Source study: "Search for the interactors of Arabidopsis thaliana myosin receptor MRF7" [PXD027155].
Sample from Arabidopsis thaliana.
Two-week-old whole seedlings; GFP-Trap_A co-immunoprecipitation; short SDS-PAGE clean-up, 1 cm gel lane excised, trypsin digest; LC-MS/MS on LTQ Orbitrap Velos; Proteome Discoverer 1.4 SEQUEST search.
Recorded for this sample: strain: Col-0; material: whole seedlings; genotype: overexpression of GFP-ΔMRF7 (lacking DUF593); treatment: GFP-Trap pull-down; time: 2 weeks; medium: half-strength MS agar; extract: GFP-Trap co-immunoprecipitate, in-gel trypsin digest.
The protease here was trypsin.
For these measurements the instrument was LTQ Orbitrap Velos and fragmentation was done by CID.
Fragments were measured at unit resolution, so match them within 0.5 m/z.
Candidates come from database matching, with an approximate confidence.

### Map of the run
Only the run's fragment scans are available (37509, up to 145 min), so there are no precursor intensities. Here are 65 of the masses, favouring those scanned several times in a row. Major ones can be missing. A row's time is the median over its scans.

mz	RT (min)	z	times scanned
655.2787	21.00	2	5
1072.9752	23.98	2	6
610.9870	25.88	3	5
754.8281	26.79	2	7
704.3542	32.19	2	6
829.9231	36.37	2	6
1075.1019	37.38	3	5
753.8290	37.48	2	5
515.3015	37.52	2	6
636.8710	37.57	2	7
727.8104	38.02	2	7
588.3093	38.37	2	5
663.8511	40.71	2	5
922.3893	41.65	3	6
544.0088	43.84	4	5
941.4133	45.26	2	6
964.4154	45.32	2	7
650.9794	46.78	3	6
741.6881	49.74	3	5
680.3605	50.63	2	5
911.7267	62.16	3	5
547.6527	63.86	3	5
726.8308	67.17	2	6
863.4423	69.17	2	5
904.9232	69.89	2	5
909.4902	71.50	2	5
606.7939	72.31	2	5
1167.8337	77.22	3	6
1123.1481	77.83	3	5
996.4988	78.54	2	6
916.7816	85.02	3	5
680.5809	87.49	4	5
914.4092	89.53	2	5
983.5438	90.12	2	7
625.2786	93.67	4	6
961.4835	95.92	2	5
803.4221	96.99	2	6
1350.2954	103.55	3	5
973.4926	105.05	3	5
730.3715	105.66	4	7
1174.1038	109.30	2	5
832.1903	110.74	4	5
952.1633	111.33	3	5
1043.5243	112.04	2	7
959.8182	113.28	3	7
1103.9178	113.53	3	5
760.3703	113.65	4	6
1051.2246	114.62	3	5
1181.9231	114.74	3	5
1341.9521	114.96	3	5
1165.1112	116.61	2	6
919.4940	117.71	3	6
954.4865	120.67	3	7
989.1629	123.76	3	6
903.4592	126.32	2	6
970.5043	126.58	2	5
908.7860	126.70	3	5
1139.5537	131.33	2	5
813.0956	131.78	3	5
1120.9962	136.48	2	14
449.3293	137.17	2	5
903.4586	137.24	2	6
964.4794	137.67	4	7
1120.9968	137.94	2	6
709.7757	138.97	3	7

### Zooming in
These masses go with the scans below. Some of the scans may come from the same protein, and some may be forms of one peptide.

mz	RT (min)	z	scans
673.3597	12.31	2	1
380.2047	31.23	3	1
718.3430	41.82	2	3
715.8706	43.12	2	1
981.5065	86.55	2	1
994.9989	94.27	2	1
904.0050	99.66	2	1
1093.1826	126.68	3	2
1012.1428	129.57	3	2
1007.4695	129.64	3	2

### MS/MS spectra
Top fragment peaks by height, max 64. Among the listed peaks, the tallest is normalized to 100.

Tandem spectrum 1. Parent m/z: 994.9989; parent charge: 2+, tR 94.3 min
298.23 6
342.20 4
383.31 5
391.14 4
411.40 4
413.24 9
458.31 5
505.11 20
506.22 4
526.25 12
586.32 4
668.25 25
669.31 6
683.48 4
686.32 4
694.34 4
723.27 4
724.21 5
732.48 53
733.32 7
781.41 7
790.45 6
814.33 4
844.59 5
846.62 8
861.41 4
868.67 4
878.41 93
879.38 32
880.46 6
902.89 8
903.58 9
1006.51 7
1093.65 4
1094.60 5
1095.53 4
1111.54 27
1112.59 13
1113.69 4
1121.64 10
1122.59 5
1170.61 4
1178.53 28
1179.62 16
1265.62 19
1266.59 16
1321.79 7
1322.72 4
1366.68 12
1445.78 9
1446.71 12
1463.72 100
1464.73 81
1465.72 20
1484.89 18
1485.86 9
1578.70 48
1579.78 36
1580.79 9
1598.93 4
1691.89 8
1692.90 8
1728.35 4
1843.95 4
Identified fragments: 391.14: y_3 +EDK, 505.11: y_4 +N, 668.25: y_5 +Y, 781.41: y_6 +L, 878.41: y_7 +P, 1006.51: y_8 +Q, 1121.64: y_9 +D, 1178.53: y_10 +G, 1265.62: y_11 +S, 1366.68: y_12 +T, 1463.72: y_13 +P, 732.48: y_13^2, 1578.70: y_14 +D, 1691.89: y_15 +I, 846.62: y_15^2, 902.89: y_16^2 +I, 298.23: b_3 +LAI, 411.40: b_4 +I, 526.25: b_5 +D, 868.67: b_9, 1111.54: b_11 +DQ, 1321.79: b_13 +PL, 1484.89: b_14 +Y, 1598.93: b_15 +N, 861.41: y_7-NH3, 1446.71: y_13-NH3, 1093.65: b_11-H2O, 1094.60: b_11-NH3, 383.31: a_4, 506.22: y_4 isotope, 669.31: y_5 isotope, 879.38: y_7 isotope, 1095.53: b_11-NH3 isotope, 1112.59: b_11 isotope, 1122.59: y_9 isotope, 1179.62: y_10 isotope, 1266.59: y_11 isotope, 1322.72: b_13 isotope, 1464.73: y_13 isotope, 1485.86: b_14 isotope, 1579.78: y_14 isotope, 1692.90: y_15 isotope
Ranking: {"LAIIDPTSGDQPLYNEDK": "99%"}

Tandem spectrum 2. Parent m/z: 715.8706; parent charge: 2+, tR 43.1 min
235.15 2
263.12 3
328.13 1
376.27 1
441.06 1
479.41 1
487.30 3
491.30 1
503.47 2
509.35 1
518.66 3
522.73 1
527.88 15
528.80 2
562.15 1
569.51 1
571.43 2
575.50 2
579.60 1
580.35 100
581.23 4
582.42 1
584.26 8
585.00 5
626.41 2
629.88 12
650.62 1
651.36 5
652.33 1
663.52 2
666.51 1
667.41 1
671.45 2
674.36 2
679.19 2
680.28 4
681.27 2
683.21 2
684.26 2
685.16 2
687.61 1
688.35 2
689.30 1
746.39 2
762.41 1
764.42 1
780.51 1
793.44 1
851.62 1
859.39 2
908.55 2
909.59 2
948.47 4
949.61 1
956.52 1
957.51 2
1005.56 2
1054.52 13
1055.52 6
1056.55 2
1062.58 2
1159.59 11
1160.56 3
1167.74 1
Identified fragments: 651.36: y_6, 948.47: y_9 +PSI, 1062.58: y_11 +GG, 1159.59: y_12 +P, 629.88: y_13^2 +V, 746.39: y_7-H2O, 571.43: y_12-H2O^2, 580.35: y_5 or b_7, 652.33: y_6 isotope, 949.61: y_9 isotope, 1160.56: y_12 isotope
Ranking: {"ATVPGGPSIAC[+71.0371]STAK": "55%"}

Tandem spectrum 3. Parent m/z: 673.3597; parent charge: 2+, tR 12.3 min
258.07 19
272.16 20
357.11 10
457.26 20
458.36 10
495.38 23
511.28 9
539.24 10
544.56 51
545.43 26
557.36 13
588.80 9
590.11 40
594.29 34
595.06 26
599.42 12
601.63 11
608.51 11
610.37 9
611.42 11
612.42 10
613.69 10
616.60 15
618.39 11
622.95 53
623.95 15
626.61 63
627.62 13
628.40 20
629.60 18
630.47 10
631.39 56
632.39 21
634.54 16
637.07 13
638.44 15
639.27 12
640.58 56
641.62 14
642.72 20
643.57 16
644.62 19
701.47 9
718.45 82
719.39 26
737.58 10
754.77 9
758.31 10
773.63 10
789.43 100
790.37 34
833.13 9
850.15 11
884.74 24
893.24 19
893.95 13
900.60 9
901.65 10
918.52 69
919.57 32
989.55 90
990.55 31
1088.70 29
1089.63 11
Identified fragments: 272.16: y_2 +PR, 457.26: y_4 +GK, 631.39: y_6 +SS, 718.45: y_7 +S, 789.43: y_8 +A, 918.52: y_9 +E, 989.55: y_10 +A, 495.38: y_10^2, 1088.70: y_11 +V, 594.29: y_12^2 +V, 258.07: b_3 +SAV, 357.11: b_4 +V, 557.36: b_6 +AE, 628.40: b_7 +A, 539.24: b_6-H2O, 610.37: b_7-H2O, 544.56: y_5 or y_11^2, 632.39: y_6 isotope, 719.39: y_7 isotope, 790.37: y_8 isotope, 919.57: y_9 isotope, 990.55: y_10 isotope, 1089.63: y_11 isotope
Ranking: {"SAVVAEASSSGKPR": "99%"}

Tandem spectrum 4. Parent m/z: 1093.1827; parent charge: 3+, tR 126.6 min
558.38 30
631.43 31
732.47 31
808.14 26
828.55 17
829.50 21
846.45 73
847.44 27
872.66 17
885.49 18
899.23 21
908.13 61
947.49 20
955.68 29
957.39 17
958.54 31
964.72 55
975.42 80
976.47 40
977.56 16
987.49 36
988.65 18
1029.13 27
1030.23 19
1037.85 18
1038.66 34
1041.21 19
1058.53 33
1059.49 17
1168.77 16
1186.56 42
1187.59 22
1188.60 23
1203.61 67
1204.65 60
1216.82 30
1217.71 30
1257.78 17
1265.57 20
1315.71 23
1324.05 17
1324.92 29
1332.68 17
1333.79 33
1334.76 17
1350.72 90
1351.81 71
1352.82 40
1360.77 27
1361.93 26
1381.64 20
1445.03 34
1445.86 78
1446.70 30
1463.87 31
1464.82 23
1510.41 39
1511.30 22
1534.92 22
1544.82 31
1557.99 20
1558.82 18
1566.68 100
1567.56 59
Identified fragments: 631.43: y_5, 732.47: y_6 +T, 846.45: y_7 +N, 975.42: y_8 +E, 1203.61: y_10 +DL, 1350.72: y_11 +F, 1463.87: y_12 +L, 1534.92: y_13 +A, 1360.77: y_23^2, 558.38: b_5, 885.49: b_8 +PTE, 1188.60: b_10 +C[+71.0371]E, 1544.82: b_13 +EQV, 872.66: b_15^2 +AQ, 908.13: b_16^2 +A, 964.72: b_17^2 +L, 1216.82: b_21^2, 1324.05: b_23^2 +NT, 1445.03: b_25^2 +NQ, 1566.68: b_27^2 +EL, 828.55: y_7-H2O, 829.50: y_7-NH3, 1332.68: y_11-H2O, 899.23: b_16-H2O^2, 955.68: b_17-H2O^2, 1029.13: b_18-H2O^2, 847.44: y_7 isotope, 976.47: y_8 isotope, 1204.65: y_10 isotope, 1351.81: y_11 isotope, 1464.82: y_12 isotope
Ranking: {"DKNAEPTEC[+71.0371]EEQVAQALFDLENTNQELK": "70%"}

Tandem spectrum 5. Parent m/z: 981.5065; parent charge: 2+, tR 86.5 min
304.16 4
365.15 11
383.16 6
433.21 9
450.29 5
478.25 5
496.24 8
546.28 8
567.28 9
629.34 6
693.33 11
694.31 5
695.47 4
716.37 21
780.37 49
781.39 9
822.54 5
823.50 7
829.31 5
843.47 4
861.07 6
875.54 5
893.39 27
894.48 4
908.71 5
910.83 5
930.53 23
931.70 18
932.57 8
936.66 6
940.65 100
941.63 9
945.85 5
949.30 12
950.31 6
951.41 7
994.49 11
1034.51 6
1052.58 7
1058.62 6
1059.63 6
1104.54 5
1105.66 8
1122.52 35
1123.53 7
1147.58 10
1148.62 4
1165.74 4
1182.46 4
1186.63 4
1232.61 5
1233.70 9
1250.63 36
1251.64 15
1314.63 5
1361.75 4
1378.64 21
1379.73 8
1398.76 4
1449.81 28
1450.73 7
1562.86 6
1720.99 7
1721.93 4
Identified fragments: 304.16: y_2 +ER, 433.21: y_3 +E, 546.28: y_4 +I, 693.33: y_5 +M[+15.9949], 780.37: y_6 +S, 893.39: y_7 +L, 994.49: y_8 +T, 1122.52: y_9 +Q, 1250.63: y_10 +Q, 1378.64: y_11 +Q, 1449.81: y_12 +A, 1562.86: y_13 +L, 1720.99: y_15 +GT, 861.07: y_15^2, 875.54: y_7-H2O, 1104.54: y_9-H2O, 1232.61: y_10-H2O, 1361.75: y_11-NH3, 716.37: y_12-H2O^2, 383.16: b_4-NH3, 496.24: b_5-NH3, 567.28: b_6-NH3, 822.54: b_8-H2O, 951.41: b_9-NH3, 1052.58: b_10-NH3, 1165.74: b_11-NH3, 1398.76: b_13-H2O, 781.39: y_6 isotope, 894.48: y_7 isotope, 1123.53: y_9 isotope, 1379.73: y_11 isotope, 1450.73: y_12 isotope, 1721.93: y_15 isotope
Ranking: {"QIGTLAQQQTLSM[+15.9949]IEER": "99%"}

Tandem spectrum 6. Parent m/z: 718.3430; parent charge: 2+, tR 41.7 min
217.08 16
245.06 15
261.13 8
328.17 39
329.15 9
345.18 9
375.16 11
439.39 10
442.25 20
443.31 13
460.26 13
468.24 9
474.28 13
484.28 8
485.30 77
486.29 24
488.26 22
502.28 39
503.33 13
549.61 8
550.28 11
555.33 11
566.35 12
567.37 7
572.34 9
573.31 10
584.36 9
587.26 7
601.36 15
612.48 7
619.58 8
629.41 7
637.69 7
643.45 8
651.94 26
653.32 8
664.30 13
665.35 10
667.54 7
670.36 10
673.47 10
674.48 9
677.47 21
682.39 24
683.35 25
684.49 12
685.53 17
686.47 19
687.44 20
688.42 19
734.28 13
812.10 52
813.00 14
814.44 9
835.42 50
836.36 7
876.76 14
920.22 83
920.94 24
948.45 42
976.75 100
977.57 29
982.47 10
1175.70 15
Identified fragments: 734.28: y_7, 835.42: y_8 +T, 948.45: y_9 +I, 1175.70: y_11 +NI, 261.13: b_2 +LM[+15.9949], 375.16: b_3 +N, 488.26: b_4 +I, 601.36: b_5 +I, 587.26: b_11^2, 584.36: b_5-NH3, 460.26: a_4, 573.31: a_5, 836.36: y_8 isotope
Ranking: {"LM[+15.9949]NIITGGNKDED": "99%"}

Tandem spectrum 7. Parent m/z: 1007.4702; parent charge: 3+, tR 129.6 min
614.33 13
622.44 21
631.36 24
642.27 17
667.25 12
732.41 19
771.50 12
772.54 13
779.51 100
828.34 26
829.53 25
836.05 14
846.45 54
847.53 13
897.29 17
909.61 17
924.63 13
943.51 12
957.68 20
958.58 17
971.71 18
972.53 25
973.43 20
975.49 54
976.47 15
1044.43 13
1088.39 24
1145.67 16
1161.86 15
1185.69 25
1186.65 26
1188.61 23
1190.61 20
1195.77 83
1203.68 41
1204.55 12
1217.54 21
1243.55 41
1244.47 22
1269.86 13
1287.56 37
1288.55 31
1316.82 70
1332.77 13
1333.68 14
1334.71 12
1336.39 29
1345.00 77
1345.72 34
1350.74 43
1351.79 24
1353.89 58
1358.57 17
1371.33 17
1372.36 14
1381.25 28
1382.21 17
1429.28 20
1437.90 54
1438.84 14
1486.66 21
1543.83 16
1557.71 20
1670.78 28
Identified fragments: 631.36: y_5, 732.41: y_6 +T, 846.45: y_7 +N, 975.49: y_8 +E, 1203.68: y_10 +DL, 1350.74: y_11 +F, 1353.89: y_23^2, 642.27: b_6, 1188.61: b_10, 1287.56: b_11 +V, 1358.57: b_12 +A, 1486.66: b_13 +Q, 1557.71: b_14 +A, 779.51: b_14^2, 1670.78: b_15 +L, 836.05: b_15^2, 909.61: b_16^2 +F, 1195.77: b_21^2, 1316.82: b_23^2 +NQ, 1381.25: b_24^2 +E, 1437.90: b_25^2 +L, 1333.68: y_11-NH3, 1243.55: b_22-H2O^2, 614.33: y_5-NH3 or a_6, 1186.65: b_21-H2O^2 or y_10-NH3, 847.53: y_7 isotope, 976.47: y_8 isotope, 1204.55: y_10 isotope, 1288.55: b_11 isotope, 1334.71: y_11-NH3 isotope, 1351.79: y_11 isotope
Ranking: {"NAEPTEC[+57.0215]EEQVAQALFDLENTNQELK": "99%"}

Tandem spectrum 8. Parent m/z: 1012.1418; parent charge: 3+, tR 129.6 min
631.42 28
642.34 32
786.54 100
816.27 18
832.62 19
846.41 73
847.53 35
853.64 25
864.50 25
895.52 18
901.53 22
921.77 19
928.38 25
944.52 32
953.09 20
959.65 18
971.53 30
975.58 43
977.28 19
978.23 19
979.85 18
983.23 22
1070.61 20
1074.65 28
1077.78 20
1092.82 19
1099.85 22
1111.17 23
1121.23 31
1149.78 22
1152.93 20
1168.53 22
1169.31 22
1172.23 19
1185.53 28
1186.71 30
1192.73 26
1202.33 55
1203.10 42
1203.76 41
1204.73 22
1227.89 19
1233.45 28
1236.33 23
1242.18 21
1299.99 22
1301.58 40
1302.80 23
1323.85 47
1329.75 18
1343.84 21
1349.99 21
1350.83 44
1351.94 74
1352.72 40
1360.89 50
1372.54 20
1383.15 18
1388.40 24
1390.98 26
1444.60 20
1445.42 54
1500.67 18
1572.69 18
Compared with scan 7, this peptide measures about 14.01 Da heavier. Shared peaks include that scan's b_6, y_5, y_7, y_8, y_10 and y_11. Shifted by that mass, divided by the ion's charge: scan 7's b_11 to 1301.58, b_12 to 1372.54, b_13 to 1500.67, b_14^2 to 786.54, b_23^2 to 1323.85.
Identified fragments: 631.42: y_5, 846.41: y_7 +NT, 975.58: y_8 +E, 1203.76: y_10 +DL, 1350.83: y_11 +F, 1360.89: y_23^2, 642.34: b_6, 816.27: b_7 +C[+71.0371], 1074.65: b_9 +EE, 1301.58: b_11 +QV, 1372.54: b_12 +A, 1500.67: b_13 +Q, 786.54: b_14^2 +A, 1323.85: b_23^2, 1388.40: b_24^2 +E, 1444.60: b_25^2 +L, 1070.61: y_9-H2O, 928.38: b_8-NH3, 1185.53: b_10-NH3 or y_10-H2O, 1202.33: b_10 or b_21^2, 847.53: y_7 isotope, 1204.73: y_10 isotope
Ranking: {"NAEPTEC[+71.0371]EEQVAQALFDLENTNQELK": "85%"}

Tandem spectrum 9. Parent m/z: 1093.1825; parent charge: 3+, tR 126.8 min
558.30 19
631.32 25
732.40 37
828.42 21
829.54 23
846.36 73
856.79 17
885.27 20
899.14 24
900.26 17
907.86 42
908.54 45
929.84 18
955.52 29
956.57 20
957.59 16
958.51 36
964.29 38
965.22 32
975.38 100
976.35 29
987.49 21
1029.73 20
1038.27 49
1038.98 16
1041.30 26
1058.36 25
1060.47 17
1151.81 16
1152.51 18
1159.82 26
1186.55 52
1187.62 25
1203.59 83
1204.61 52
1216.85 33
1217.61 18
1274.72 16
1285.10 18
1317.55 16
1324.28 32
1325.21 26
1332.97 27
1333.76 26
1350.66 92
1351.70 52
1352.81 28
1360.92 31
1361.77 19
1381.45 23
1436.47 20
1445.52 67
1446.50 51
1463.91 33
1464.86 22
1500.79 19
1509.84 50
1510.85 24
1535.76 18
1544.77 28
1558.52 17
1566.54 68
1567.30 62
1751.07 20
Identified fragments: 631.32: y_5, 732.40: y_6 +T, 846.36: y_7 +N, 975.38: y_8 +E, 1203.59: y_10 +DL, 1350.66: y_11 +F, 1463.91: y_12 +L, 1360.92: y_23^2, 558.30: b_5, 885.27: b_8 +PTE, 1317.55: b_11 +C[+57.0215]E[+14.0157]E, 1544.77: b_13 +QV, 907.86: b_16^2 +AQA, 964.29: b_17^2 +L, 1038.27: b_18^2 +F, 1152.51: b_20^2 +DL, 1216.85: b_21^2 +E, 1324.28: b_23^2 +NT, 1381.45: b_24^2 +N, 1509.84: b_26^2 +QE, 1566.54: b_27^2 +L, 828.42: y_7-H2O, 899.14: b_16-H2O^2, 955.52: b_17-H2O^2, 1500.79: b_26-H2O^2, 1445.52: b_12 or b_25^2, 976.35: y_8 isotope, 1204.61: y_10 isotope, 1351.70: y_11 isotope, 1464.86: y_12 isotope
Ranking: {"DKNAEPTEC[+57.0215]E[+14.0157]EQVAQALFDLENTNQELK": "30%", "DKNAEPTEC[+57.0215]EE[+14.0157]QVAQALFDLENTNQELK": "30%", "DKNAEPTE[+14.0157]C[+57.0215]EEQVAQALFDLENTNQELK": "20%"}
Localization is not certain.

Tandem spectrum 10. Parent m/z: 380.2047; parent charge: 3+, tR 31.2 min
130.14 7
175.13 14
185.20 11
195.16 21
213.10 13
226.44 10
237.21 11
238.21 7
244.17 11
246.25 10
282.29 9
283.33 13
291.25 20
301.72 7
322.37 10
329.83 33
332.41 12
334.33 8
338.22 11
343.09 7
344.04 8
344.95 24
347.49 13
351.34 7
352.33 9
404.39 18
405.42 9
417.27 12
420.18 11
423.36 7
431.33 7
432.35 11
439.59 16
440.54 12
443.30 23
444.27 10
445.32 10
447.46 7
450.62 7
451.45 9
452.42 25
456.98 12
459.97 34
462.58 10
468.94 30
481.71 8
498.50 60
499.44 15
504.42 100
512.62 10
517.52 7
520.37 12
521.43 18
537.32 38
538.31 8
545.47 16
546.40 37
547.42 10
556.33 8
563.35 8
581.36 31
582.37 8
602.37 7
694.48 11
Identified fragments: 244.17: y_2 +PK, 452.42: y_4 +AH, 581.36: y_5 +E, 291.25: y_5^2, 694.48: y_6 +L, 404.39: y_7^2 +I, 468.94: y_8^2 +E, 504.42: y_9^2 +A, 445.32: b_4, 130.14: y_1-NH3, 563.35: y_5-H2O, 459.97: y_8-H2O^2, 175.13: a_2, 582.37: y_5 isotope
Ranking: {"MAEILEAHPK": "99%"}

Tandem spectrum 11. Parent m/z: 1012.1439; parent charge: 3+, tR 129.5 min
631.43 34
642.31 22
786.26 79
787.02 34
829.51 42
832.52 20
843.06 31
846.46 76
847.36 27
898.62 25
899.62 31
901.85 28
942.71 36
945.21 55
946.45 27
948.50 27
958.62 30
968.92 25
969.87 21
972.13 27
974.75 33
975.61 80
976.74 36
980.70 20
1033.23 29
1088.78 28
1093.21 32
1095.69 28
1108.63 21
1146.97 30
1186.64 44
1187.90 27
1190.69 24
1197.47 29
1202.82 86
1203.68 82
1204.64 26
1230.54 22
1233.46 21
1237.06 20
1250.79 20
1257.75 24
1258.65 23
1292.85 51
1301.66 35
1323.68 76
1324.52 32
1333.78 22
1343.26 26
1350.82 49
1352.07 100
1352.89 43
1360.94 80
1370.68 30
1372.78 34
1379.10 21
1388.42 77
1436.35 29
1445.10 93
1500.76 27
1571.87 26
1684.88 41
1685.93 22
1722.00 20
Identified fragments: 631.43: y_5, 846.46: y_7 +NT, 975.61: y_8 +E, 1088.78: y_9 +L, 1203.68: y_10 +D, 1350.82: y_11 +F, 1197.47: y_20^2, 1360.94: y_23^2 +PTE, 642.31: b_6, 1301.66: b_11, 1372.78: b_12 +A, 1500.76: b_13 +Q, 1571.87: b_14 +A, 786.26: b_14^2, 1684.88: b_15 +L, 843.06: b_15^2, 1202.82: b_21^2, 1323.68: b_23^2 +NQ, 1388.42: b_24^2 +E, 1445.10: b_25^2 +L, 958.62: y_8-NH3, 1333.78: y_11-NH3, 972.13: y_17-H2O^2, 1250.79: b_22-H2O^2, 847.36: y_7 isotope, 976.74: y_8 isotope, 1204.64: y_10 isotope, 1685.93: b_15 isotope
Ranking: {"NAEPTEC[+57.0215]E[+14.0157]EQVAQALFDLENTNQELK": "45%", "NAEPTEC[+57.0215]EE[+14.0157]QVAQALFDLENTNQELK": "20%", "NAEPTE[+14.0157]C[+57.0215]EEQVAQALFDLENTNQELK": "10%", "NAE[+14.0157]PTEC[+57.0215]EEQVAQALFDLENTNQELK": "10%"}
Localization is not certain.

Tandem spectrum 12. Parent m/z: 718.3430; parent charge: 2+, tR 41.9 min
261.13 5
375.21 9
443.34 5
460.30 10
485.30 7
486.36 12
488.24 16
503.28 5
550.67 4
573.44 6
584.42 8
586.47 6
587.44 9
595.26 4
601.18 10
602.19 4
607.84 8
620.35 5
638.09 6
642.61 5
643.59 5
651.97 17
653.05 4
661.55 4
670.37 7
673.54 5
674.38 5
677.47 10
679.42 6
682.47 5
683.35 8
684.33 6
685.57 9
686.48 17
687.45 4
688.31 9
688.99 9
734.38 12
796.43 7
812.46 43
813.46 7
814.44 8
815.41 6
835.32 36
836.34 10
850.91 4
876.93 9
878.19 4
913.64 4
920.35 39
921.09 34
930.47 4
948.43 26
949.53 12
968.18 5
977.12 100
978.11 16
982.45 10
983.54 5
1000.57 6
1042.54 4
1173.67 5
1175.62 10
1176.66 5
Same precursor as scan 6 and at about the same time. Recurring here: scan 6's b_2, b_3, b_4, b_11^2, y_7, y_8, y_9 and y_11.
Identified fragments: 620.35: y_5, 677.47: y_6 +G, 734.38: y_7 +G, 835.32: y_8 +T, 948.43: y_9 +I, 1175.62: y_11 +NI, 261.13: b_2 +LM[+15.9949], 375.21: b_3 +N, 488.24: b_4 +I, 1173.67: b_11, 587.44: b_11^2, 651.97: b_12^2 +E, 584.42: b_5-NH3, 460.30: a_4, 573.44: a_5, 836.34: y_8 isotope, 949.53: y_9 isotope, 1176.66: y_11 isotope
Ranking: {"LM[+15.9949]NIITGGNKDED": "99%"}

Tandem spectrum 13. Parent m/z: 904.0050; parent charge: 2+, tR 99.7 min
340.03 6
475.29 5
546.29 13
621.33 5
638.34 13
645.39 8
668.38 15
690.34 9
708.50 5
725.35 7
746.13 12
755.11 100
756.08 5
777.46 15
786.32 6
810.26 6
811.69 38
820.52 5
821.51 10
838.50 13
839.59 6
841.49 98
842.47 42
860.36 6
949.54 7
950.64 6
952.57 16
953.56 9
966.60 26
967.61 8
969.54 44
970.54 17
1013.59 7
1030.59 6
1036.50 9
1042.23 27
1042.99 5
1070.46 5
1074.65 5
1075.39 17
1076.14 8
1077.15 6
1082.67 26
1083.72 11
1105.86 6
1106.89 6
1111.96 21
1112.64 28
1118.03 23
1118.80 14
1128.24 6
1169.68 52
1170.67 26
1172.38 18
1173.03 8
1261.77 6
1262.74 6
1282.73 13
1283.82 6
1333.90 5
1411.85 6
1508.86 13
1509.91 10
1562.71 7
Identified fragments: 475.29: y_5, 546.29: y_6 +A, 645.39: y_7 +V, 841.49: y_9 +PV, 969.54: y_10 +Q, 1082.67: y_11 +L, 1169.68: y_12 +S, 1282.73: y_13 +I, 1411.85: y_14 +E, 1508.86: y_15 +P, 755.11: y_15^2, 811.69: y_16^2 +L, 638.34: b_6, 725.35: b_7 +S, 838.50: b_8 +L, 966.60: b_9 +Q, 1261.77: b_12 +PVV, 952.57: y_10-NH3, 746.13: y_15-H2O^2, 621.33: b_6-NH3, 708.50: b_7-NH3, 820.52: b_8-H2O, 821.51: b_8-NH3, 949.54: b_9-NH3, 839.59: b_8 isotope, 842.47: y_9 isotope, 953.56: y_10-NH3 isotope, 967.61: b_9 isotope, 970.54: y_10 isotope, 1083.72: y_11 isotope, 1170.67: y_12 isotope, 1283.82: y_13 isotope, 1509.91: y_15 isotope
Ranking: {"ANLPEISLQPVVAGAAEK": "99%"}

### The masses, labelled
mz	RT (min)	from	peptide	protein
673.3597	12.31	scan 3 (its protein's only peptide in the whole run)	SAVVAEASSSGKPR	ChiC (rests on one peptide)
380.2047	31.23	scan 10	MAEILEAHPK	CGS1
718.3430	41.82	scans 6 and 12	LM[+15.9949]NIITGGNKDED	T27G7.21 (Q9SJE0)
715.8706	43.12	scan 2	ATVPGGPSIAC[+71.0371]STAK (uncertain)	ASN2, if the peptide is right
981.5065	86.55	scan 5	QIGTLAQQQTLSM[+15.9949]IEER	T27G7.21 (Q9SJE0)
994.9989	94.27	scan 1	LAIIDPTSGDQPLYNEDK	ASN2
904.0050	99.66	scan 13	ANLPEISLQPVVAGAAEK	T27G7.21 (Q9SJE0)
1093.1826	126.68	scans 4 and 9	DKNAEPTEC[+71.0371]EEQVAQALFDLENTNQELK (uncertain)	RPS7C, if the peptide is right
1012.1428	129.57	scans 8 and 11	NAEPTEC[+71.0371]EEQVAQALFDLENTNQELK	RPS7C
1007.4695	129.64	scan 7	NAEPTEC[+57.0215]EEQVAQALFDLENTNQELK	RPS7C

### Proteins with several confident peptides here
- Scans 5, 6, 12 and 13: 3 peptides of T27G7.21 (Q9SJE0). These scans cover residues 209-243 and 255-267 of its 267 residues.